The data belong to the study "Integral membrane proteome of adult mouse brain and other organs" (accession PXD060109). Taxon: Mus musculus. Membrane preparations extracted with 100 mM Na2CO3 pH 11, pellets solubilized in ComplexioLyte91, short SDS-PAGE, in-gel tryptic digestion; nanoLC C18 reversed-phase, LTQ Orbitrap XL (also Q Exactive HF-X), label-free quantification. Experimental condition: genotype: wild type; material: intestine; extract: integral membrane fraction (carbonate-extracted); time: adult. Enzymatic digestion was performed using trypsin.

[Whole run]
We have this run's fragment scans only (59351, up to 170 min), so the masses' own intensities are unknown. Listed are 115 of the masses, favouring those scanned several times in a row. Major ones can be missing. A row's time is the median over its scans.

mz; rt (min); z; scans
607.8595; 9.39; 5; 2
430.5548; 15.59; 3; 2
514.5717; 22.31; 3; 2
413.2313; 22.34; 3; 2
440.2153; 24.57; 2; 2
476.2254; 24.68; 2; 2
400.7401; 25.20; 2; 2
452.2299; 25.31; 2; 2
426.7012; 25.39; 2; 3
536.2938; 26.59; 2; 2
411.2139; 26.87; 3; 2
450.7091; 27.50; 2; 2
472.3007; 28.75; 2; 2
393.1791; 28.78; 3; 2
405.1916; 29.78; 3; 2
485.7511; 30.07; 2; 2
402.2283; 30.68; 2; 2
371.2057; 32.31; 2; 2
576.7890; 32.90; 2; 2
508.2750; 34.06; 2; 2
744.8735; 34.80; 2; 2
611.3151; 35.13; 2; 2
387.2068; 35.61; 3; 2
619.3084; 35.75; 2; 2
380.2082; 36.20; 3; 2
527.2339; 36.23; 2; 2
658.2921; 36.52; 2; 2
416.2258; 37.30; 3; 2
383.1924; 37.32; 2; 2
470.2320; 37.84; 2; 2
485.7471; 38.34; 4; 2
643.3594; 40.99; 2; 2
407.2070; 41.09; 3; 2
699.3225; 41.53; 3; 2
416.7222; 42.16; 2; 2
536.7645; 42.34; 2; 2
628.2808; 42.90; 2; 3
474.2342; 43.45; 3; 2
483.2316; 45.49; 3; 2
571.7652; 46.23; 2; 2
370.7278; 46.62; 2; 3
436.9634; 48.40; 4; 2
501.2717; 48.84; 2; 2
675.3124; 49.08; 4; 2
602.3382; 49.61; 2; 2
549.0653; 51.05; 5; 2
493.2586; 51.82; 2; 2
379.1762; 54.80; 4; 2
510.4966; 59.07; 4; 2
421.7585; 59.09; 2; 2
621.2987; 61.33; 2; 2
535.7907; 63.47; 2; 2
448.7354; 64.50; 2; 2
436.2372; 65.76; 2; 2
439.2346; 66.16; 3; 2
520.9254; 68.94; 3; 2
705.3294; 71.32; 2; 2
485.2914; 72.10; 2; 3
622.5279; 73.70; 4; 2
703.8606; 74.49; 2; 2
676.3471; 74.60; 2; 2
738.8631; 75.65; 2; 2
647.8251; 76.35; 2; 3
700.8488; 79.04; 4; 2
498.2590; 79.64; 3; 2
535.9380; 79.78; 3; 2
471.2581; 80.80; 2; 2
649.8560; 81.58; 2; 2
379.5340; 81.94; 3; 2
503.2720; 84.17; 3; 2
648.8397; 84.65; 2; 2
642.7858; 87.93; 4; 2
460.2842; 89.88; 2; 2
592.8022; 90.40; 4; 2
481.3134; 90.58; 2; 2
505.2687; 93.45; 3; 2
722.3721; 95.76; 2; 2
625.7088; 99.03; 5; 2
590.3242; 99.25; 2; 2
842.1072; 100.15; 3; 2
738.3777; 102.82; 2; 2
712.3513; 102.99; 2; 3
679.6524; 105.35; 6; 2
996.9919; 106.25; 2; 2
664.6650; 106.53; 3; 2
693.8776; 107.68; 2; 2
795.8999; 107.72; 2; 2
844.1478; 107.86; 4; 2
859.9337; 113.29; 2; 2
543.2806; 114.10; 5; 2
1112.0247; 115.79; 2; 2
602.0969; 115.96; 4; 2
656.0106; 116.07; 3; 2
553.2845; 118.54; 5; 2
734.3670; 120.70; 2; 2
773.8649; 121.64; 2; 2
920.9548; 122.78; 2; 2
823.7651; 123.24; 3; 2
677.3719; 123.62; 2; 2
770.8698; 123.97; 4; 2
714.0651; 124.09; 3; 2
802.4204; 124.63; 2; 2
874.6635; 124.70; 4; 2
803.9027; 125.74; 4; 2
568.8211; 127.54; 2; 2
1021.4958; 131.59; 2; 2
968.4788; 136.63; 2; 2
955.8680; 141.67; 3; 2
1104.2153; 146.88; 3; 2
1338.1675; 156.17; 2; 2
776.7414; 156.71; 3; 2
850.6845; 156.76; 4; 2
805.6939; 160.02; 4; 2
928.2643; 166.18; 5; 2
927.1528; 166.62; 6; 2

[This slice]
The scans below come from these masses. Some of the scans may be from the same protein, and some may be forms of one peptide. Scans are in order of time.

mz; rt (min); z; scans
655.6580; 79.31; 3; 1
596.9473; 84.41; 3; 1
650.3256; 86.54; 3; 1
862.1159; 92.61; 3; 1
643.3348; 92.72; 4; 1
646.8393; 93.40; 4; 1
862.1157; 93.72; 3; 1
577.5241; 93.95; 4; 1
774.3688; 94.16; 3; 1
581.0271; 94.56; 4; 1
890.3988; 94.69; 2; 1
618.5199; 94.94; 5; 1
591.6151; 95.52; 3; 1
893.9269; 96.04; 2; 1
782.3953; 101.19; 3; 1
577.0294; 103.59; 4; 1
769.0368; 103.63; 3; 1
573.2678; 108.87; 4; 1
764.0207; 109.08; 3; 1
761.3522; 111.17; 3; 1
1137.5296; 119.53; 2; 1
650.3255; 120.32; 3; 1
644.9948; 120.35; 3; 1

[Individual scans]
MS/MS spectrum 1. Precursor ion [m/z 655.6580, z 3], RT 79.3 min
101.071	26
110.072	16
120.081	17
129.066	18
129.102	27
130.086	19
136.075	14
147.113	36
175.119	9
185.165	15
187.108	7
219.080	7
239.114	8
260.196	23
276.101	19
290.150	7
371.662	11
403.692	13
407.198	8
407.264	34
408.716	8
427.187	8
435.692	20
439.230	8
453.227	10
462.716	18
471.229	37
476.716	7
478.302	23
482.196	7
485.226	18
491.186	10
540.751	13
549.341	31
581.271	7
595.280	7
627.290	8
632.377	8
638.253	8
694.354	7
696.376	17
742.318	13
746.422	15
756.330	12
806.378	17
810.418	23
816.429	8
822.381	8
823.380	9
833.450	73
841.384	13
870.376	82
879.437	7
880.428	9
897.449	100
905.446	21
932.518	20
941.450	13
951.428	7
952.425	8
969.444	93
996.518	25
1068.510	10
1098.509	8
Interpretation: GAM(+15.99)LTHENVVSNM(+15.99)AAFLK [0.99]
Protein: Long-chain-fatty-acid--CoA ligase 5 (Acsl5, Q8JZR0)
Marked peaks:
101.071 a2
110.072 H immonium
120.081 F immonium
129.066 b2
129.102 y1-H2O
130.086 y1-NH3
147.113 y1
187.108 VS internal
219.080 AM(+15.99) internal
239.114 TH internal
260.196 y2
276.101 b3
290.150 AAF internal
407.264 y3
435.692 b8 2+
476.716 b9-NH3 2+
478.302 y4
482.196 THEN internal
485.226 b9 2+
549.341 y5
627.290 b6
632.377 y6-CH4SO
696.376 y6
746.422 y7-CH4SO
756.330 b7
806.378 b8-CH4SO
810.418 y7
833.450 y8-CH4SO
870.376 b8
879.437 y8-H2O
880.428 y8-NH3
897.449 y8
905.446 b9-CH4SO
932.518 y9-CH4SO
941.450 a9
951.428 b9-H2O
952.425 b9-NH3
969.444 b9
996.518 y9
1068.510 b10

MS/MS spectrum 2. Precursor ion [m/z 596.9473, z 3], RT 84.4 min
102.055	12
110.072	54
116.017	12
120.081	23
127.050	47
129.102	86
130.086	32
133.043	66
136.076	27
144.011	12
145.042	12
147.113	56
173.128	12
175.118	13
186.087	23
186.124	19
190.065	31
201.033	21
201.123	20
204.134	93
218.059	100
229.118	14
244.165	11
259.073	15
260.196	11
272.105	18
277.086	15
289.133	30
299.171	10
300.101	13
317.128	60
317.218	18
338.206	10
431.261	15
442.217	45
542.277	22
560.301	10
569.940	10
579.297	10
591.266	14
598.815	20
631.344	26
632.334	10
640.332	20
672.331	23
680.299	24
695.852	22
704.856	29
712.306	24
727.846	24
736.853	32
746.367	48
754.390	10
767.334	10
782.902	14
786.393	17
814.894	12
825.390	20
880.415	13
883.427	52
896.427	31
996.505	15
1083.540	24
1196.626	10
Interpretation: C(+57.02)GVEM(+15.99)LSLHDAENIGK [0.99]
Protein: Long-chain-fatty-acid--CoA ligase 5 (Acsl5, Q8JZR0)
Marked peaks:
102.055 E immonium
110.072 H immonium
129.102 y1-H2O
130.086 y1-NH3
133.043 a1
147.113 y1
173.128 LS-CO internal
186.124 y2-H2O
190.065 a2
201.123 LS internal
204.134 y2
218.059 b2
229.118 VE internal
259.073 EM(+15.99)-H2O internal
277.086 EM(+15.99) internal
289.133 a3
317.128 b3
317.218 y3
431.261 y4
442.217 y8 2+
542.277 y10 2+
560.301 y5
591.266 precursor-NH3 3+
598.815 y11 2+
631.344 y6
640.332 y12-CH4SO 2+
672.331 y12 2+
704.856 y13-CH4SO 2+
727.846 y13-H2O 2+
736.853 y13 2+
746.367 y7
754.390 y14-CH4SO 2+
782.902 y15-CH4SO 2+
786.393 y14 2+
814.894 y15 2+
883.427 y8
996.505 y9
1083.540 y10
1196.626 y11
Likely also present: ANIAIFC(+57.02)ETR, charge 2, m/z 597.80; its peaks: y1 175.118, b2 186.087, b3 299.171, y5 712.306, y6 825.390, y7 896.427

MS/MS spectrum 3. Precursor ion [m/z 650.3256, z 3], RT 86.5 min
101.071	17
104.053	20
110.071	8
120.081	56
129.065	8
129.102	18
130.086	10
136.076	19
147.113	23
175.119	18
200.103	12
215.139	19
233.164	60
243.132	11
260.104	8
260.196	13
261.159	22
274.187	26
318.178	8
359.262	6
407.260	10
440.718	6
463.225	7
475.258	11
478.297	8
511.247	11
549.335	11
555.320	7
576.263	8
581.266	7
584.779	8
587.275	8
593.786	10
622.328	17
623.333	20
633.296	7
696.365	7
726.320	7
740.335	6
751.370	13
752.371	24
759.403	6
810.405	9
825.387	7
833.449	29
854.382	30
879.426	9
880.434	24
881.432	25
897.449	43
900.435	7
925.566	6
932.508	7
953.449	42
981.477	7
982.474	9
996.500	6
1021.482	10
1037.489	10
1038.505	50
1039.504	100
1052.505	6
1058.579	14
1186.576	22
Compared with scan 1, the neutral mass is about 16.00 Da lighter. The peaks in common include that scan's y2, y3, y4, y5, y6, y7, y8 and y9. Shifted by that mass: scan 1's b3 to 260.104, b7 to 740.335, b8 to 854.382, b9 to 953.449, b10 to 1052.505.
Interpretation: GAMLTHENVVSNM(+15.99)AAFLK [0.99]
Protein: Long-chain-fatty-acid--CoA ligase 5 (Acsl5, Q8JZR0)
Marked peaks:
101.071 a2
104.053 M immonium
110.071 H immonium
120.081 F immonium
129.065 b2
129.102 y1-H2O
130.086 y1-NH3
147.113 y1
260.104 b3
260.196 y2
407.260 y3
440.718 y8-NH3 2+
478.297 y4
549.335 y5
696.365 y6
740.335 b7
810.405 y7
833.449 y8-CH4SO
854.382 b8
879.426 y8-H2O
880.434 y8-NH3
881.432 y8-NH3 isotope
897.449 y8
932.508 y9-CH4SO
953.449 b9
996.500 y9
1052.505 b10
Likely also present: IFGTQEFSNVR, charge 2, m/z 649.33; its peaks: y1 175.119, b2 261.159, y2 274.187, b3 318.178, y4 475.258, y5 622.328, y6 751.370, y9 1037.489

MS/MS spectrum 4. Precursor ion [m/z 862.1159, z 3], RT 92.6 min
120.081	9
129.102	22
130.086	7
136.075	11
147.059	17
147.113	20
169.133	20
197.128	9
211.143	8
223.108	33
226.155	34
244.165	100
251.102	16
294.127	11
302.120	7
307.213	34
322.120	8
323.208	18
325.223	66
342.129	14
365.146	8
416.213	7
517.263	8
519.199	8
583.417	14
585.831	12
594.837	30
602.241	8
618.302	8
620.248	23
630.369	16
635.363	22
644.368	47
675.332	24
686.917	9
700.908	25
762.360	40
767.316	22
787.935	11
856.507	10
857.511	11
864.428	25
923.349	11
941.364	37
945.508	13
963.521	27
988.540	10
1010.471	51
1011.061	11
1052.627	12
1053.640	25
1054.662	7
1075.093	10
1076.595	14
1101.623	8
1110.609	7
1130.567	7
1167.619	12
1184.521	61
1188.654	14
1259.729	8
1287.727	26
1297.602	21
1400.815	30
Interpretation: KPVPPKPEDLSVIC(+71.04)FTSGTTGDPK [0.90]
Protein: Long-chain-fatty-acid--CoA ligase 5 (Acsl5, Q8JZR0)
Marked peaks:
120.081 F immonium
129.102 y1-H2O
130.086 y1-NH3
147.113 y1
169.133 PV-CO internal
197.128 PV internal
226.155 b2
244.165 y2
294.127 C(+71.04)F-CO internal
307.213 b3-H2O
322.120 C(+71.04)F internal
323.208 PPK internal
325.223 b3
342.129 PED internal
416.213 y4
517.263 y5
585.831 b11-H2O 2+
594.837 b11 2+
618.302 y6
635.363 b12-H2O 2+
644.368 b12 2+
675.332 y7
700.908 b13 2+
762.360 y8
787.935 b14 2+
856.507 b8-NH3
857.511 b8-NH3 isotope
988.540 b9
1010.471 y10
1101.623 b10
1130.567 y21 2+
1184.521 y11
1188.654 b11
1259.729 a12
1287.727 b12
1297.602 y12
1400.815 b13

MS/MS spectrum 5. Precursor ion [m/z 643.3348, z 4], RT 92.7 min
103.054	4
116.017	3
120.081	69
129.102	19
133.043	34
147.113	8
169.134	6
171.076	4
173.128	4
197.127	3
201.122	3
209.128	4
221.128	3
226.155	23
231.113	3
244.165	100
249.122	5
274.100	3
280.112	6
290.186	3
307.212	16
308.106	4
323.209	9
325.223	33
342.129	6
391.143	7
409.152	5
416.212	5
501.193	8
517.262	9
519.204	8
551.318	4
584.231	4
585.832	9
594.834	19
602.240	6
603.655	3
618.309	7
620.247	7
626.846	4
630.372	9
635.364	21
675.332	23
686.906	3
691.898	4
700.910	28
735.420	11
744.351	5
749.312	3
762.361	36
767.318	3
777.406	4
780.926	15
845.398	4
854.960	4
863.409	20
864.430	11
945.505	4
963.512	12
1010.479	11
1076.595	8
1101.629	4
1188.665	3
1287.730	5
Against scan 4, this peptide measures about 14.02 Da lighter. Recurring here: scan 4's y1, y2, y4, y5, y6, y7, y8 and y10. Moved by the same mass, divided by the ion's charge: that scan's b14 2+ to 780.926.
Interpretation: KPVPPKPEDLSVIC(+57.02)FTSGTTGDPK [0.99]
Protein: Long-chain-fatty-acid--CoA ligase 5 (Acsl5, Q8JZR0)
Marked peaks:
120.081 F immonium
129.102 y1-H2O
133.043 C(cam) immonium
147.113 y1
169.134 PV-CO internal
173.128 LS-CO internal
197.127 PV internal
201.122 LS internal
209.128 b2-NH3
221.128 FT-CO internal
226.155 b2
231.113 FT-H2O internal
244.165 y2
249.122 FT internal
280.112 C(+57.02)F-CO internal
307.212 b3-H2O
308.106 C(+57.02)F internal
323.209 PPK internal
325.223 b3
342.129 PED internal
391.143 C(+57.02)FT-H2O internal
409.152 C(+57.02)FT internal
416.212 y4
517.262 y5
551.318 b10 2+
585.832 b11-H2O 2+
594.834 b11 2+
603.655 b16 3+
618.309 y6
635.364 b12-H2O 2+
675.332 y7
691.898 b13-H2O 2+
700.910 b13 2+
744.351 y8-H2O
762.361 y8
780.926 b14 2+
845.398 y9-H2O
863.409 y9
1010.479 y10
1101.629 b10
1188.665 b11
1287.730 b12

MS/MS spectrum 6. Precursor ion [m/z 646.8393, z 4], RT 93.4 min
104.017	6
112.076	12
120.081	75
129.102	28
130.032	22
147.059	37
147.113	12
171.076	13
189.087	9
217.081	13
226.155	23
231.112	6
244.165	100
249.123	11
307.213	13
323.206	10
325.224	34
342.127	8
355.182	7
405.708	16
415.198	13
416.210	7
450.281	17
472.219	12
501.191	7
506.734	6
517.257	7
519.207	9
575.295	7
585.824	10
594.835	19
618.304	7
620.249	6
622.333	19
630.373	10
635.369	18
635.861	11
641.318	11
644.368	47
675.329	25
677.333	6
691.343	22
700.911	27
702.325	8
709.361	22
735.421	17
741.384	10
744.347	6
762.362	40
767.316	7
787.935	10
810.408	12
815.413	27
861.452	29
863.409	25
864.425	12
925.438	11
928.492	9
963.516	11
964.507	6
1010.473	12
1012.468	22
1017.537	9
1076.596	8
Same neutral mass as scan 4, at another charge. Shared peaks include that scan's y1, y2, y4, y5, y6, y7, y8 and y10.
Interpretation: KPVPPKPEDLSVIC(+71.04)FTSGTTGDPK [0.90]
Protein: Long-chain-fatty-acid--CoA ligase 5 (Acsl5, Q8JZR0)
Marked peaks:
120.081 F immonium
129.102 y1-H2O
147.113 y1
171.076 TS-H2O internal
189.087 TS internal
226.155 b2
231.112 FT-H2O internal
244.165 y2
249.123 FT internal
307.213 b3-H2O
323.206 PPK internal
325.224 b3
342.127 PED internal
416.210 y4
517.257 y5
585.824 b11-H2O 2+
594.835 b11 2+
618.304 y6
635.369 b12-H2O 2+
635.861 b12-NH3 2+
644.368 b12 2+
675.329 y7
700.911 b13 2+
744.347 y8-H2O
762.362 y8
787.935 b14 2+
863.409 y9
1010.473 y10

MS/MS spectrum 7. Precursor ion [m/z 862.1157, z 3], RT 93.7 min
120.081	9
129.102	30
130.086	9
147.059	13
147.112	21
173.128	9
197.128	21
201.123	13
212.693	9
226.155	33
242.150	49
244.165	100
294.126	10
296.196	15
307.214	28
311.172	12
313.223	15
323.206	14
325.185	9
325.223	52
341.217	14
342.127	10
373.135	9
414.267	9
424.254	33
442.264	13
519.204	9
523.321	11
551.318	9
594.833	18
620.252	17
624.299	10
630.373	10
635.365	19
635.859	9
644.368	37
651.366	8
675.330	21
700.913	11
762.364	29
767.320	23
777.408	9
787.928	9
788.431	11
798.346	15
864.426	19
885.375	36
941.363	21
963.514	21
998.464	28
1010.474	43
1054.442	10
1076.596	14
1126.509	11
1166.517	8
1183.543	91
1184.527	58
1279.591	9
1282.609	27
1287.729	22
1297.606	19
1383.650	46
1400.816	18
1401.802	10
Interpretation: KPVPPKPEDLSVIC(+71.04)FTSGTTGDPK [0.40]
Protein: Long-chain-fatty-acid--CoA ligase 5 (Acsl5, Q8JZR0), if the peptide is right
Marked peaks:
120.081 F immonium
129.102 y1-H2O
130.086 y1-NH3
147.112 y1
173.128 LS-CO internal
197.128 PV internal
201.123 LS internal
226.155 b2
244.165 y2
307.214 b3-H2O
323.206 PPK internal
325.223 b3
342.127 PED internal
551.318 b10 2+
594.833 b11 2+
635.365 b12-H2O 2+
635.859 b12-NH3 2+
644.368 b12 2+
675.330 y7
700.913 b13 2+
762.364 y8
787.928 b14 2+
788.431 b14 2+ isotope
1010.474 y10
1166.517 y11-H2O
1184.527 y11
1279.591 y12-H2O
1287.729 b12
1297.606 y12
1400.816 b13

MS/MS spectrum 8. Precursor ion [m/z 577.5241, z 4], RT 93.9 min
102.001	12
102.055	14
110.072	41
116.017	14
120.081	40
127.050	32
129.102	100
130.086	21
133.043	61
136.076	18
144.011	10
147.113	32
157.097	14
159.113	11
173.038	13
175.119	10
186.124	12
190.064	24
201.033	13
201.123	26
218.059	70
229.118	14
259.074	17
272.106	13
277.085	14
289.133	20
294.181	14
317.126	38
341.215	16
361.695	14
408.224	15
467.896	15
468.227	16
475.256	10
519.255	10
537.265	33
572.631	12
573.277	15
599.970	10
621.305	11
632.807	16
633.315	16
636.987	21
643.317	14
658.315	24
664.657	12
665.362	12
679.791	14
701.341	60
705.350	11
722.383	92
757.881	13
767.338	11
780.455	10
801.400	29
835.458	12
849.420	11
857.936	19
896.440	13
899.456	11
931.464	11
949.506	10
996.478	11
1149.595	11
Against scan 2, the neutral mass is about 518.25 Da heavier. Shared peaks include scan 2's b2, b3 and y1. Shifted by that mass, divided by the ion's charge: scan 2's y2 to 722.383 (y6 here), y3 to 835.458 (y7 here), y4 to 949.506 (y8 here), y6 to 1149.595 (y10 here), y8 2+ to 701.341 (y12 2+ here).
Interpretation: C(+57.02)GVEM(+15.99)LSLHDAENIGKENFK [0.99]
Protein: Long-chain-fatty-acid--CoA ligase 5 (Acsl5, Q8JZR0)
Marked peaks:
102.055 E immonium
110.072 H immonium
120.081 F immonium
129.102 y1-H2O
130.086 y1-NH3
133.043 a1
147.113 y1
157.097 GV internal
186.124 GK internal
190.064 a2
201.123 LS internal
218.059 b2
229.118 VE internal
259.074 EM(+15.99)-H2O internal
277.085 EM(+15.99) internal
289.133 a3
294.181 y2
317.126 b3
361.695 y6 2+
408.224 y3
467.896 y12 3+
468.227 y12 3+ isotope
475.256 y8 2+
519.255 y4-H2O
537.265 y4
621.305 y16 3+
632.807 y11 2+
633.315 y11 2+ isotope
665.362 y5
679.791 b12 2+
701.341 y12 2+
705.350 y6-NH3
722.383 y6
757.881 y13 2+
801.400 y14 2+
835.458 y7
849.420 y15-NH3 2+
857.936 y15 2+
899.456 y16-CH4SO 2+
931.464 y16 2+
949.506 y8
1149.595 y10

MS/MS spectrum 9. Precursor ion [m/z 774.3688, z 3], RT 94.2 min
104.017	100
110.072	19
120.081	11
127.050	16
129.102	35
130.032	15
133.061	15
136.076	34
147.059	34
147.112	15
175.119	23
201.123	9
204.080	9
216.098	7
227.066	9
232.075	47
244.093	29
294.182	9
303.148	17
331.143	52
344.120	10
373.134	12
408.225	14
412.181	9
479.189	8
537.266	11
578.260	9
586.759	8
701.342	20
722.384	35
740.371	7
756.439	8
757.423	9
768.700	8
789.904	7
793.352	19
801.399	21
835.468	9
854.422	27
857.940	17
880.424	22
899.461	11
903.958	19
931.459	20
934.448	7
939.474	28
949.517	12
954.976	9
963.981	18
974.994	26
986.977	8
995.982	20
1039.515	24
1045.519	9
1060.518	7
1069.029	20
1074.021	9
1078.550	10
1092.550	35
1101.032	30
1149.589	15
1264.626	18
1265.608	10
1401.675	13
Relative to scan 8, the neutral mass is about 14.02 Da heavier. Shared peaks include that scan's y6, y7, y8, y10, y12 2+, y14 2+, y15 2+ and y16 2+. Shifted by that mass: scan 8's b2 to 232.075, b3 to 331.143.
Interpretation: C(+71.04)GVEM(+15.99)LSLHDAENIGKENFK [0.90]
Protein: Long-chain-fatty-acid--CoA ligase 5 (Acsl5, Q8JZR0)
Marked peaks:
110.072 H immonium
120.081 F immonium
129.102 y1-H2O
147.059 a1
147.112 y1
201.123 LS internal
204.080 a2
216.098 EN-CO internal
232.075 b2
244.093 EN internal
294.182 y2
303.148 a3
331.143 b3
408.225 y3
537.266 y4
586.759 b10 2+
701.342 y12 2+
722.384 y6
768.700 precursor-NH3 3+
801.399 y14 2+
835.468 y7
857.940 y15 2+
899.461 y16-CH4SO 2+
931.459 y16 2+
949.517 y8
963.981 y17-CH4SO 2+
986.977 y17-H2O 2+
995.982 y17 2+
1045.519 y18 2+
1074.021 y19 2+
1078.550 y9
1149.589 y10
1264.626 y11
1401.675 y12

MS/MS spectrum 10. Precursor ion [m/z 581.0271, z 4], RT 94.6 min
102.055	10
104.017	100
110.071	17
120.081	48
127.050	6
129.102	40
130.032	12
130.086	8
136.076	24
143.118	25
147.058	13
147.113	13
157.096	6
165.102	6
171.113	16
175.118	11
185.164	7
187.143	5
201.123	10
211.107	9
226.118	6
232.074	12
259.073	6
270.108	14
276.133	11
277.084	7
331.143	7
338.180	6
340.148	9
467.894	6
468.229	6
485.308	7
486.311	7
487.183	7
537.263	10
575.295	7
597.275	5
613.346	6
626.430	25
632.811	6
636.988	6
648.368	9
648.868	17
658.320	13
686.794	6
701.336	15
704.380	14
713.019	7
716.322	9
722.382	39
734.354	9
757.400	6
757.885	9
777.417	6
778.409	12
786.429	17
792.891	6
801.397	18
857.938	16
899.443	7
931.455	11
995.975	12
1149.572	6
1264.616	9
Same neutral mass as scan 9, in a different charge state and at about the same time. Recurring here: scan 9's y6, y10, y11, y12 2+, y14 2+, y15 2+, y16 2+ and y17 2+.
Interpretation: C(+71.04)GVEM(+15.99)LSLHDAENIGKENFK [0.75]
Protein: Long-chain-fatty-acid--CoA ligase 5 (Acsl5, Q8JZR0), if the peptide is right
Marked peaks:
102.055 E immonium
110.071 H immonium
120.081 F immonium
129.102 y1-H2O
130.086 y1-NH3
147.058 a1
147.113 y1
232.074 b2
331.143 b3
338.180 SLH internal
467.894 y12 3+
468.229 y12 3+ isotope
537.263 y4
575.295 y10 2+
632.811 y11 2+
686.794 b12 2+
701.336 y12 2+
722.382 y6
757.885 y13 2+
792.891 y14-NH3 2+
801.397 y14 2+
857.938 y15 2+
931.455 y16 2+
995.975 y17 2+
1149.572 y10
1264.616 y11

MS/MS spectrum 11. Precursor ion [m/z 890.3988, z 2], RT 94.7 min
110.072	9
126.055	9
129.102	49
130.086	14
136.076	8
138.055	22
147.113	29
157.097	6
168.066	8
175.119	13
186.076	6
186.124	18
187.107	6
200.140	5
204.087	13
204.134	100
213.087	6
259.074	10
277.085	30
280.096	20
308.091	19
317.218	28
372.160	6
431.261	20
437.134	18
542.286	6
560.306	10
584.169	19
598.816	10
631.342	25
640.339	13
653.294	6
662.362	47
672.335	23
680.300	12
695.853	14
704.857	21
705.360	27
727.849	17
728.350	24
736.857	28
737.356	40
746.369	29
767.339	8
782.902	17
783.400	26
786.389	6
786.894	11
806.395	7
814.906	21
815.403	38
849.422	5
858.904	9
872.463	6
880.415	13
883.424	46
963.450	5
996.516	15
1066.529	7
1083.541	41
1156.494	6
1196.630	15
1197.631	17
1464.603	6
Relative to scan 2, the neutral mass is about 9.04 Da lighter. The peaks in common include that scan's y9, y10, y11, y11 2+, y12 2+, y13 2+, y14 2+ and y15 2+. Shifted by that mass: that scan's b3 to 308.091.
Interpretation: C(+47.98)GVEM(+15.99)LSLHDAENIGK [0.90]
Protein: Long-chain-fatty-acid--CoA ligase 5 (Acsl5, Q8JZR0)
Marked peaks:
110.072 H immonium
129.102 y1-H2O
130.086 y1-NH3
147.113 y1
157.097 GV internal
186.124 y2-H2O
187.107 y2-NH3
204.134 y2
259.074 EM(+15.99)-H2O internal
277.085 EM(+15.99) internal
280.096 a3
308.091 b3
317.218 y3
431.261 y4
437.134 b4
560.306 y5
584.169 b5
598.816 y11 2+
631.342 y6
640.339 y12-CH4SO 2+
672.335 y12 2+
704.857 y13-CH4SO 2+
705.360 y13-CH4SO 2+ isotope
727.849 y13-H2O 2+
728.350 y7-H2O
736.857 y13 2+
737.356 y13 2+ isotope
746.369 y7
782.902 y15-CH4SO 2+
783.400 y15-CH4SO 2+ isotope
786.389 y14 2+
806.395 y15-NH3 2+
814.906 y15 2+
815.403 y15 2+ isotope
883.424 y8
996.516 y9
1083.541 y10
1156.494 b11-CH4SO
1196.630 y11
1197.631 y11 isotope

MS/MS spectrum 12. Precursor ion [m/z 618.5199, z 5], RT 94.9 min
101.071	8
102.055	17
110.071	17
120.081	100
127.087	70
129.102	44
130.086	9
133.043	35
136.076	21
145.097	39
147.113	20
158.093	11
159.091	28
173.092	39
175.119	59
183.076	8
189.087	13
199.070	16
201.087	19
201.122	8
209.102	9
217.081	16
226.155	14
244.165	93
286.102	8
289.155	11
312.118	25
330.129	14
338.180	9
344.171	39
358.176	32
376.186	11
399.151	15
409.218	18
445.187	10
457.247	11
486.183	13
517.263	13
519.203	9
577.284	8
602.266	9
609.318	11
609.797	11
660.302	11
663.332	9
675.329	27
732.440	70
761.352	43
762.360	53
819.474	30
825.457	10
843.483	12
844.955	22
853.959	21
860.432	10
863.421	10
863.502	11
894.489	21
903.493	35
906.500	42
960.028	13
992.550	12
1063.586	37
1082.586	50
Compared with scan 5, the neutral mass is about 518.25 Da heavier. Shared peaks include that scan's y1, y2, y5, y7 and y8. Moved by the same mass, divided by the ion's charge: that scan's b11 2+ to 853.959 (b15 2+ here), b13 2+ to 960.028 (b17 2+ here).
Interpretation: ENFKKPVPPKPEDLSVIC(+57.02)FTSGTTGDPK [0.90]
Protein: Long-chain-fatty-acid--CoA ligase 5 (Acsl5, Q8JZR0)
Marked peaks:
102.055 a1
120.081 F immonium
129.102 y1-H2O
130.086 y1-NH3
133.043 C(cam) immonium
147.113 y1
226.155 y2-H2O
244.165 y2
517.263 y5
675.329 y7
762.360 y8
825.457 b7-H2O
844.955 b15-H2O 2+
853.959 b15 2+
894.489 b16-H2O 2+
903.493 b16 2+
960.028 b17 2+

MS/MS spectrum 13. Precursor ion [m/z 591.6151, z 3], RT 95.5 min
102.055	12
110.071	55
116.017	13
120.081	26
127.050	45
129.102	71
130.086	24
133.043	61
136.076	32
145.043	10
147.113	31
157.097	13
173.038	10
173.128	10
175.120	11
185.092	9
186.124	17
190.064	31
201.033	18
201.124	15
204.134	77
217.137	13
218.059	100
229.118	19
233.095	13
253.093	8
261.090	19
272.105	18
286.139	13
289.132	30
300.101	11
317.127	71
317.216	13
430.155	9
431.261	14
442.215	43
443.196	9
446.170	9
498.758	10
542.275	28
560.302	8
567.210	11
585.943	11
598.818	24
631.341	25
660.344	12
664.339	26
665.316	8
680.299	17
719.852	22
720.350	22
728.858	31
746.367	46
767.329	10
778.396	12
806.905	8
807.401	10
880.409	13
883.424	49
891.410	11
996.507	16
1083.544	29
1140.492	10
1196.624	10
Compared with scan 2, this peptide measures about 16.00 Da lighter. Recurring here: that scan's y7, y8, y8 2+, y9, y10, y10 2+, y11 and y11 2+. Shifted by that mass, divided by the ion's charge: scan 2's y12 2+ to 664.339, y13 2+ to 728.858, y14 2+ to 778.396, y15 2+ to 806.905.
Interpretation: C(+57.02)GVEMLSLHDAENIGK [0.99]
Protein: Long-chain-fatty-acid--CoA ligase 5 (Acsl5, Q8JZR0)
Marked peaks:
102.055 E immonium
110.071 H immonium
129.102 y1-H2O
130.086 y1-NH3
133.043 a1
147.113 y1
157.097 GV internal
173.128 LS-CO internal
186.124 y2-H2O
190.064 a2
201.124 LS internal
204.134 y2
218.059 b2
229.118 VE internal
233.095 EM-CO internal
253.093 HD internal
261.090 EM internal
286.139 GVE internal
289.132 a3
317.127 b3
317.216 y3
430.155 DAEN internal
431.261 y4
442.215 y8 2+
446.170 b4
498.758 y9 2+
542.275 y10 2+
560.302 y5
585.943 precursor-NH3 3+
598.818 y11 2+
631.341 y6
664.339 y12 2+
719.852 y13-H2O 2+
720.350 y13-NH3 2+
728.858 y13 2+
746.367 y7
778.396 y14 2+
806.905 y15 2+
807.401 y15 2+ isotope
883.424 y8
996.507 y9
1083.544 y10
1196.624 y11

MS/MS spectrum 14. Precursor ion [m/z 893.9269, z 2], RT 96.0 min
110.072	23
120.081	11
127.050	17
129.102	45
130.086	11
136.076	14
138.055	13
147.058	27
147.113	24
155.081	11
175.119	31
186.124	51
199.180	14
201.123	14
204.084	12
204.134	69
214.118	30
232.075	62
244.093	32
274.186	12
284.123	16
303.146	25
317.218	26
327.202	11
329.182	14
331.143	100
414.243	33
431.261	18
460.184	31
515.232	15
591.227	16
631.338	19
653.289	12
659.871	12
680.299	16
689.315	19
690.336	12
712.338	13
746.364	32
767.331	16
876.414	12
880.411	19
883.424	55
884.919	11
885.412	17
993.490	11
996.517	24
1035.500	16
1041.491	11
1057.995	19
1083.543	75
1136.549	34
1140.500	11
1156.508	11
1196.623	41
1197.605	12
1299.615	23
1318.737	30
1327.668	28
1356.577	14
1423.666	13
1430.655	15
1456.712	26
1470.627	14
Relative to scan 13, the neutral mass is about 14.02 Da heavier. Recurring here: that scan's y3, y4, y6, y7, y8, y9, y10 and y11. Shifted by that mass: scan 13's b2 to 232.075, b3 to 331.143, b4 to 460.184.
Interpretation: C(+71.04)GVEMLSLHDAENIGK [0.75]
Protein: Long-chain-fatty-acid--CoA ligase 5 (Acsl5, Q8JZR0), if the peptide is right
Marked peaks:
110.072 H immonium
129.102 y1-H2O
130.086 y1-NH3
147.058 a1
147.113 y1
186.124 y2-H2O
201.123 LS internal
204.134 y2
232.075 b2
244.093 EN internal
303.146 a3
317.218 y3
331.143 b3
431.261 y4
460.184 b4
591.227 b5
631.338 y6
746.364 y7
883.424 y8
884.919 precursor-H2O 2+
885.412 precursor-NH3 2+
996.517 y9
1041.491 b9
1083.543 y10
1156.508 b10
1196.623 y11
1327.668 y12
1356.577 b12
1456.712 y13
1470.627 b13

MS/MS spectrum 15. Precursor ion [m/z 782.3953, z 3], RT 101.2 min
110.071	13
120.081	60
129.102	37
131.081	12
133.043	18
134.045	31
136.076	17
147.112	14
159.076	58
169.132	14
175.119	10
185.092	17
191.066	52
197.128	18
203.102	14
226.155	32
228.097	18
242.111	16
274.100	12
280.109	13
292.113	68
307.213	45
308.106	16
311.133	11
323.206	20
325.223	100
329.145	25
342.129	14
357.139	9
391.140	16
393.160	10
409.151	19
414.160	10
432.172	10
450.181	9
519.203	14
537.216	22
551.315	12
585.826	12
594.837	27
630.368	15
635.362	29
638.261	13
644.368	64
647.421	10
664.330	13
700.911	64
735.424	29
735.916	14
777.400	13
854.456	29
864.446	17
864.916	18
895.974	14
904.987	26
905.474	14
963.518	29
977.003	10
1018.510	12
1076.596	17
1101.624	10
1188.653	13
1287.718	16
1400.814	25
Against scan 5, this peptide measures about 225.15 Da lighter. The peaks in common include scan 5's b2, b3, b10, b10 2+, b11, b11 2+, b12 and b13 2+. Shifted by that mass: that scan's y4 to 191.066 (y2 here), y5 to 292.113 (y3 here), y6 to 393.160 (y4 here), y7 to 450.181 (y5 here), y8 to 537.216 (y6 here).
Interpretation: KPVPPKPEDLSVIC(+57.02)FTSGTTGD [0.99]
Protein: Long-chain-fatty-acid--CoA ligase 5 (Acsl5, Q8JZR0)
Marked peaks:
120.081 F immonium
131.081 GT-CO internal
133.043 C(cam) immonium
134.045 y1
159.076 GT internal
169.132 PV-CO internal
185.092 TT-H2O internal
191.066 y2
197.128 PV internal
203.102 TT internal
226.155 b2
274.100 y3-H2O
280.109 C(+57.02)F-CO internal
292.113 y3
307.213 b3-H2O
308.106 C(+57.02)F internal
323.206 PPK internal
325.223 b3
342.129 PED internal
391.140 C(+57.02)FT-H2O internal
393.160 y4
409.151 C(+57.02)FT internal
432.172 y5-H2O
450.181 y5
519.203 y6-H2O
537.216 y6
551.315 b10 2+
585.826 b11-H2O 2+
594.837 b11 2+
635.362 b12-H2O 2+
638.261 y7
644.368 b12 2+
647.421 b6
664.330 PPKPED internal
700.911 b13 2+
854.456 b15 2+
895.974 b16-H2O 2+
904.987 b16 2+
977.003 b18 2+
1018.510 b19-H2O 2+
1101.624 b10
1188.653 b11
1287.718 b12
1400.814 b13

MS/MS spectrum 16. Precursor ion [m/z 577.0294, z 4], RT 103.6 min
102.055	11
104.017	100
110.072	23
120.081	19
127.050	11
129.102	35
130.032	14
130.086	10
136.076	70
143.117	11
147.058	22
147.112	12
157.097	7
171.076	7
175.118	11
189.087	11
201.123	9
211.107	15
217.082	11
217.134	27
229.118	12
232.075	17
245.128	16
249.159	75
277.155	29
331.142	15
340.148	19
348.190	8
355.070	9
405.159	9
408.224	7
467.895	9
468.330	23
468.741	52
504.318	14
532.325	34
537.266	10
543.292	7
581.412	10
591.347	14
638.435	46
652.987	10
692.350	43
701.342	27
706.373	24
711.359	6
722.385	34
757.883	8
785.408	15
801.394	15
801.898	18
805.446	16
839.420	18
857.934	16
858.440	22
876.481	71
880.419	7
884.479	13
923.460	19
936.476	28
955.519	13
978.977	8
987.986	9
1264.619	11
Against scan 9, the neutral mass is about 16.00 Da lighter. Recurring here: scan 9's y1, y3, y4, y6, y11, y12 2+, y14 2+ and y15 2+. Shifted by that mass, divided by the ion's charge: that scan's y16 2+ to 923.460, y17 2+ to 987.986.
Interpretation: C(+71.04)GVEMLSLHDAENIGKENFK [0.75]
Protein: Long-chain-fatty-acid--CoA ligase 5 (Acsl5, Q8JZR0), if the peptide is right
Marked peaks:
102.055 E immonium
110.072 H immonium
120.081 F immonium
129.102 y1-H2O
130.086 y1-NH3
147.058 a1
147.112 y1
232.075 b2
277.155 y2-NH3
331.142 b3
408.224 y3
467.895 y12 3+
537.266 y4
701.342 y12 2+
722.385 y6
757.883 y13 2+
801.394 y14 2+
801.898 y14 2+ isotope
857.934 y15 2+
858.440 y15 2+ isotope
923.460 y16 2+
978.977 y17-H2O 2+
987.986 y17 2+
1264.619 y11

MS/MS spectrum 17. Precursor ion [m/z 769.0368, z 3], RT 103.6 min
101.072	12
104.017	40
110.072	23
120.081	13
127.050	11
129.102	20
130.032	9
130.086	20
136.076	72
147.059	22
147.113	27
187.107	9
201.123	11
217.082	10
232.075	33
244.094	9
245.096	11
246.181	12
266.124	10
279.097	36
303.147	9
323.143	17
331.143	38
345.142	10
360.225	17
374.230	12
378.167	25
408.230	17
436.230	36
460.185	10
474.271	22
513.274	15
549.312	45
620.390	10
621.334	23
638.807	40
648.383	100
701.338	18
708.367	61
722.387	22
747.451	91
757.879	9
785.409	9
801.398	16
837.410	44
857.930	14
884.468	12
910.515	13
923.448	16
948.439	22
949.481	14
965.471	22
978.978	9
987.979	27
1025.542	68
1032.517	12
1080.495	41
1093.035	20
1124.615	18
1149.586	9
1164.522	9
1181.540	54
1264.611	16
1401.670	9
Against scan 9, the neutral mass is about 16.00 Da lighter. Recurring here: scan 9's y1, y6, y10, y11, y12, y12 2+, y14 2+ and y15 2+. Shifted by that mass, divided by the ion's charge: that scan's y16 2+ to 923.448, y17 2+ to 987.979.
Interpretation: C(+71.04)GVEMLSLHDAENIGKENFK [0.70]
Protein: Long-chain-fatty-acid--CoA ligase 5 (Acsl5, Q8JZR0), if the peptide is right
Marked peaks:
110.072 H immonium
120.081 F immonium
129.102 y1-H2O
130.086 y1-NH3
147.059 a1
147.113 y1
232.075 b2
303.147 a3
331.143 b3
460.185 b4
701.338 y12 2+
722.387 y6
757.879 y13 2+
801.398 y14 2+
857.930 y15 2+
923.448 y16 2+
978.978 y17-H2O 2+
987.979 y17 2+
1149.586 y10
1264.611 y11
1401.670 y12

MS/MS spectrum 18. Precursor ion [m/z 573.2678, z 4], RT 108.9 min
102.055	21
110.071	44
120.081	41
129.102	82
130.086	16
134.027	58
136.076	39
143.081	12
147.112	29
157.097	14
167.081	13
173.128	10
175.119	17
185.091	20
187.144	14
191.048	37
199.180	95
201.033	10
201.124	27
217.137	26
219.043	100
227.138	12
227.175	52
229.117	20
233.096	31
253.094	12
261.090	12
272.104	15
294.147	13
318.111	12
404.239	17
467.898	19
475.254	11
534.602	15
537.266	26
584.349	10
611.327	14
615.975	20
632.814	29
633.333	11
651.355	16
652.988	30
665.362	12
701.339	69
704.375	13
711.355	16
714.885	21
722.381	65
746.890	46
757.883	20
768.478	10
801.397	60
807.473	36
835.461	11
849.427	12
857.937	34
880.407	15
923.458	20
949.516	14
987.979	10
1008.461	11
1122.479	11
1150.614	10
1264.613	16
Compared with scan 8, this peptide measures about 17.03 Da lighter. The peaks in common include that scan's y8, y8 2+, y11 2+, y12 2+, y12 3+, y13 2+, y14 2+ and y15 2+. Moved by the same mass: that scan's b2 to 201.033.
Interpretation: C(+39.99)GVEM(+15.99)LSLHDAENIGKENFK [0.75]
Protein: Long-chain-fatty-acid--CoA ligase 5 (Acsl5, Q8JZR0), if the peptide is right
Marked peaks:
102.055 E immonium
110.071 H immonium
120.081 F immonium
129.102 y1-H2O
130.086 y1-NH3
147.112 y1
201.033 b2
272.104 a3
467.898 y12 3+
475.254 y8 2+
534.602 y14 3+
537.266 y4
632.814 y11 2+
665.362 y5
701.339 y12 2+
704.375 y6-H2O
722.381 y6
757.883 y13 2+
801.397 y14 2+
835.461 y7
849.427 y15-NH3 2+
857.937 y15 2+
949.516 y8
1264.613 y11

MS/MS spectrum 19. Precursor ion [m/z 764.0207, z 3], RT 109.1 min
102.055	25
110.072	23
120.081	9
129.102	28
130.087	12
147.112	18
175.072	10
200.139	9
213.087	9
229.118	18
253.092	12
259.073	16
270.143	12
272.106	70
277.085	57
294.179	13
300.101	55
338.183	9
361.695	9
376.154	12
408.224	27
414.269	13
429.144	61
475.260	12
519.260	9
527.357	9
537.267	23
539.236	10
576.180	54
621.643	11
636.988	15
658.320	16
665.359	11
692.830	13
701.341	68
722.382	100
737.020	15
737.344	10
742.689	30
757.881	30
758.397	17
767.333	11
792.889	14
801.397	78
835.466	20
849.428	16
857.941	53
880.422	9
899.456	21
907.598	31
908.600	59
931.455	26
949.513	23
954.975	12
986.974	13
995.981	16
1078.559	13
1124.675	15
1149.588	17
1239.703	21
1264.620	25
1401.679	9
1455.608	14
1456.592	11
Compared with scan 8, the neutral mass is about 17.03 Da lighter. Shared peaks include that scan's y8, y8 2+, y10, y12 2+, y13 2+, y14 2+, y15 2+ and y16 2+. Shifted by that mass: scan 8's b3 to 300.101.
Interpretation: C(+39.99)GVEM(+15.99)LSLHDAENIGKENFK [0.70]
Protein: Long-chain-fatty-acid--CoA ligase 5 (Acsl5, Q8JZR0), if the peptide is right
Marked peaks:
102.055 E immonium
110.072 H immonium
120.081 F immonium
129.102 y1-H2O
130.087 y1-NH3
147.112 y1
229.118 VE internal
253.092 HD internal
259.073 EM(+15.99)-H2O internal
272.106 a3
277.085 EM(+15.99) internal
294.179 y2
300.101 b3
338.183 SLH internal
361.695 y6 2+
376.154 VEM(+15.99) internal
408.224 y3
429.144 b4
475.260 y8 2+
519.260 y4-H2O
537.267 y4
576.180 b5
665.359 y5
692.830 y12-NH3 2+
701.341 y12 2+
722.382 y6
742.689 precursor-CH4SO 3+
757.881 y13 2+
792.889 y14-NH3 2+
801.397 y14 2+
835.466 y7
849.428 y15-NH3 2+
857.941 y15 2+
899.456 y16-CH4SO 2+
931.455 y16 2+
949.513 y8
986.974 y17-H2O 2+
995.981 y17 2+
1078.559 y9
1149.588 y10
1264.620 y11
1401.679 y12

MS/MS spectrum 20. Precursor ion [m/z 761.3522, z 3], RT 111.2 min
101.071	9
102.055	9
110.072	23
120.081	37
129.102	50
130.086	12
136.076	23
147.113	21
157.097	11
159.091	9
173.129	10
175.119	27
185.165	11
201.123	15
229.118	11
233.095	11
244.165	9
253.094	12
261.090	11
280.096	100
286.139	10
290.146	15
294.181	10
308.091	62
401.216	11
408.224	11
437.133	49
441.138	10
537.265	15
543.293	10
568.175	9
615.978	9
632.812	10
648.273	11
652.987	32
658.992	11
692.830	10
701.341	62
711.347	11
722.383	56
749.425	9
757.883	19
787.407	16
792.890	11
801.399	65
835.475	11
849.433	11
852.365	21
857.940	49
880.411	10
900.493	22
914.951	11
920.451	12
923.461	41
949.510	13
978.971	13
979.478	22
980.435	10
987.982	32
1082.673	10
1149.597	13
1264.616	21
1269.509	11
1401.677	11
Compared with scan 8, this peptide measures about 25.03 Da lighter. Shared peaks include that scan's y6, y8, y10, y11 2+, y12 2+, y13 2+, y14 2+ and y15 2+.
Interpretation: C(+47.98)GVEMLSLHDAENIGKENFK [0.85]
Protein: Long-chain-fatty-acid--CoA ligase 5 (Acsl5, Q8JZR0)
Marked peaks:
102.055 E immonium
110.072 H immonium
120.081 F immonium
129.102 y1-H2O
130.086 y1-NH3
147.113 y1
157.097 GV internal
173.129 LS-CO internal
201.123 LS internal
229.118 VE internal
233.095 EM-CO internal
253.094 HD internal
261.090 EM internal
280.096 a3
286.139 GVE internal
294.181 y2
308.091 b3
408.224 y3
437.133 b4
537.265 y4
568.175 b5
632.812 y11 2+
658.992 y17 3+
692.830 y12-NH3 2+
701.341 y12 2+
722.383 y6
757.883 y13 2+
792.890 y14-NH3 2+
801.399 y14 2+
849.433 y15-NH3 2+
857.940 y15 2+
914.951 y16-NH3 2+
923.461 y16 2+
949.510 y8
978.971 y17-H2O 2+
979.478 y17-NH3 2+
987.982 y17 2+
1149.597 y10
1264.616 y11
1401.677 y12

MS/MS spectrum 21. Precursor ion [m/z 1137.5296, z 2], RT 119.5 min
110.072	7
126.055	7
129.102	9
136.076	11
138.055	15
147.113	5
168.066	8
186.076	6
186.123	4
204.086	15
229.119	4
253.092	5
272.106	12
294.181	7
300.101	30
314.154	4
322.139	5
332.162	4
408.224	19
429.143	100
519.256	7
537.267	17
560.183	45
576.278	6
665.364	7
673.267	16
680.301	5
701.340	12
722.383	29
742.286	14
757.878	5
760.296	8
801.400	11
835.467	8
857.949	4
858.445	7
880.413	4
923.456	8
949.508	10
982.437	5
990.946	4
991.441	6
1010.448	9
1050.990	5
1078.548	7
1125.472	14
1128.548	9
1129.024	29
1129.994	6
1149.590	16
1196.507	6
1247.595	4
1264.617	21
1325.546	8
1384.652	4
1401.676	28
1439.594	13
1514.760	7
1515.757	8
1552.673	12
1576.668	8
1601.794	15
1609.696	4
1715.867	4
Compared with scan 20, the neutral mass is about 7.99 Da lighter. Shared peaks include that scan's y10, y11, y12, y12 2+, y13 2+, y14 2+, y15 2+ and y16 2+. Shifted by that mass: scan 20's b3 to 300.101, b4 to 429.143, b5 to 560.183.
Interpretation: C(+39.99)GVEMLSLHDAENIGKENFK [0.70]
Protein: Long-chain-fatty-acid--CoA ligase 5 (Acsl5, Q8JZR0), if the peptide is right
Marked peaks:
110.072 H immonium
129.102 y1-H2O
147.113 y1
186.123 GK internal
229.119 VE internal
253.092 HD internal
272.106 a3
294.181 y2
300.101 b3
314.154 MLS-H2O internal
332.162 MLS internal
408.224 y3
429.143 b4
519.256 y4-H2O
537.267 y4
560.183 b5
665.364 y5
673.267 b6
701.340 y12 2+
722.383 y6
742.286 b7-H2O
757.878 y13 2+
760.296 b7
801.400 y14 2+
835.467 y7
857.949 y15 2+
858.445 y15 2+ isotope
923.456 y16 2+
949.508 y8
982.437 b18-NH3 2+
990.946 b18 2+
991.441 b18 2+ isotope
1010.448 b9
1078.548 y9
1125.472 b10
1129.024 precursor-NH3 2+
1149.590 y10
1196.507 b11
1247.595 y11-NH3
1264.617 y11
1325.546 b12
1384.652 y12-NH3
1401.676 y12
1439.594 b13
1514.760 y13
1515.757 y13 isotope
1552.673 b14
1601.794 y14
1609.696 b15

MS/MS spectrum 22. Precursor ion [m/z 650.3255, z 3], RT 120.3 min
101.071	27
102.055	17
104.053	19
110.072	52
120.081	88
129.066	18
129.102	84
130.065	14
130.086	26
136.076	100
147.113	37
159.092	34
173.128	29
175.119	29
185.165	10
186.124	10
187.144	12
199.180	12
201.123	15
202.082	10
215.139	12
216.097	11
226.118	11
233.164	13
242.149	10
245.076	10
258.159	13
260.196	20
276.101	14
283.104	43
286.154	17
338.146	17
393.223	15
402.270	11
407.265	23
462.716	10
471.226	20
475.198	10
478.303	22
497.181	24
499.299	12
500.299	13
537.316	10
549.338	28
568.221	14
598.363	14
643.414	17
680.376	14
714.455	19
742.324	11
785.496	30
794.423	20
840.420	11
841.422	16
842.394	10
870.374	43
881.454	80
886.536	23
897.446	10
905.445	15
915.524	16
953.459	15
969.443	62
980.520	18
The same precursor as scan 3, but 34 min later. A modification may sit on another residue here, which would move the fragments between the two sites. Shared peaks include scan 3's b2, y1, y2, y3, y4 and y5.
Interpretation: GAM(+15.99)LTHENVVSNMAAFLK [0.99]
Protein: Long-chain-fatty-acid--CoA ligase 5 (Acsl5, Q8JZR0)
Marked peaks:
101.071 a2
102.055 E immonium
104.053 M immonium
110.072 H immonium
120.081 F immonium
129.066 b2
129.102 y1-H2O
130.086 y1-NH3
147.113 y1
187.144 LT-CO internal
202.082 SN internal
215.139 LT internal
260.196 y2
276.101 b3
407.265 y3
478.303 y4
549.338 y5
680.376 y6
794.423 y7
870.374 b8
881.454 y8
905.445 b9-CH4SO
969.443 b9
980.520 y9

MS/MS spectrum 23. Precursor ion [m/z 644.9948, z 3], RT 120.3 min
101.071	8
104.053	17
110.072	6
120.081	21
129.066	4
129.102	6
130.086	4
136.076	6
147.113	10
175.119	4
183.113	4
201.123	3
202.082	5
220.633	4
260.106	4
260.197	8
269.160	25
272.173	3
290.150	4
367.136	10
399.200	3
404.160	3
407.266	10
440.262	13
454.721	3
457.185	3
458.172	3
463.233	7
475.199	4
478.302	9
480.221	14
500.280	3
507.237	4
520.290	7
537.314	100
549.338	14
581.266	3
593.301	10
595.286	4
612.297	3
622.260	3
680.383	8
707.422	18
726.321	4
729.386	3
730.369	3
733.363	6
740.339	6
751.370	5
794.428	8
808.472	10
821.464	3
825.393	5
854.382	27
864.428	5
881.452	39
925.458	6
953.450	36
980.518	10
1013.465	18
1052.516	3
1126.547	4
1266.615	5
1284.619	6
Compared with scan 22, the neutral mass is about 15.99 Da lighter. Shared peaks include scan 22's y2, y3, y4, y5, y6, y7, y8 and y9. Shifted by that mass: scan 22's b3 to 260.106, b8 to 854.382, b9 to 953.450.
Interpretation: GAMLTHENVVSNMAAFLK [0.99]
Protein: Long-chain-fatty-acid--CoA ligase 5 (Acsl5, Q8JZR0)
Marked peaks:
101.071 a2
104.053 M immonium
110.072 H immonium
120.081 F immonium
129.066 b2
129.102 y1-H2O
130.086 y1-NH3
147.113 y1
202.082 SN internal
260.106 b3
260.197 y2
290.150 AAF internal
404.160 SNMA internal
407.266 y3
478.302 y4
549.338 y5
680.383 y6
730.369 y13 2+
740.339 b7
794.428 y7
854.382 b8
864.428 y8-NH3
881.452 y8
925.458 a9
953.450 b9
980.518 y9
1052.516 b10
Likely also present: DNHLLGTFDLTGIPPAPR, charge 3, m/z 645.34; its peaks: y1 175.119, y2 272.173, b3 367.136, y4 440.262, b4 480.221, y5 537.314, b5 593.301, y7 707.422, b7 751.370, y8 808.472, b9 1013.465, b10 1126.547, b12 1284.619

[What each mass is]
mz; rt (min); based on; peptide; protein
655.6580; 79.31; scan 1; GAM(+15.99)LTHENVVSNM(+15.99)AAFLK; Acsl5
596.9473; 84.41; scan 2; C(+57.02)GVEM(+15.99)LSLHDAENIGK; Acsl5
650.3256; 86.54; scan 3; GAMLTHENVVSNM(+15.99)AAFLK; Acsl5
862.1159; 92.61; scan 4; KPVPPKPEDLSVIC(+71.04)FTSGTTGDPK; Acsl5
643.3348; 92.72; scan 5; KPVPPKPEDLSVIC(+57.02)FTSGTTGDPK; Acsl5
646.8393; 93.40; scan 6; KPVPPKPEDLSVIC(+71.04)FTSGTTGDPK; Acsl5
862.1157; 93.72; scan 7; KPVPPKPEDLSVIC(+71.04)FTSGTTGDPK (only a guess); Acsl5, if the peptide is right
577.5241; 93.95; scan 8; C(+57.02)GVEM(+15.99)LSLHDAENIGKENFK; Acsl5
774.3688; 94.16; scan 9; C(+71.04)GVEM(+15.99)LSLHDAENIGKENFK; Acsl5
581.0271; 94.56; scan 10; C(+71.04)GVEM(+15.99)LSLHDAENIGKENFK (uncertain); Acsl5, if the peptide is right
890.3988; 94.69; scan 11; C(+47.98)GVEM(+15.99)LSLHDAENIGK; Acsl5
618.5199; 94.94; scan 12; ENFKKPVPPKPEDLSVIC(+57.02)FTSGTTGDPK; Acsl5
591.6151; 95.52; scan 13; C(+57.02)GVEMLSLHDAENIGK; Acsl5
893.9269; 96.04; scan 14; C(+71.04)GVEMLSLHDAENIGK (uncertain); Acsl5, if the peptide is right
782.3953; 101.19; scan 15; KPVPPKPEDLSVIC(+57.02)FTSGTTGD; Acsl5
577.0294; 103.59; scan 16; C(+71.04)GVEMLSLHDAENIGKENFK (uncertain); Acsl5, if the peptide is right
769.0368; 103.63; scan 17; C(+71.04)GVEMLSLHDAENIGKENFK (uncertain); Acsl5, if the peptide is right
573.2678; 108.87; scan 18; C(+39.99)GVEM(+15.99)LSLHDAENIGKENFK (uncertain); Acsl5, if the peptide is right
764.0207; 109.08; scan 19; C(+39.99)GVEM(+15.99)LSLHDAENIGKENFK (uncertain); Acsl5, if the peptide is right
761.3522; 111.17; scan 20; C(+47.98)GVEMLSLHDAENIGKENFK; Acsl5
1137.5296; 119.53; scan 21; C(+39.99)GVEMLSLHDAENIGKENFK (uncertain); Acsl5, if the peptide is right
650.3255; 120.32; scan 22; GAM(+15.99)LTHENVVSNMAAFLK; Acsl5
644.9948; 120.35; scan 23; GAMLTHENVVSNMAAFLK; Acsl5

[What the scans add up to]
- Scans 1, 2, 3, 4, 5, 6, 8, 9, 11, 12, 13, 15, 20, 22 and 23: 6 peptides of Long-chain-fatty-acid--CoA ligase 5 (Acsl5, Q8JZR0). These scans cover residues 226-287 of its 683 residues. Scans 7, 10, 14, 16, 17, 18, 19 and 21 may belong here too.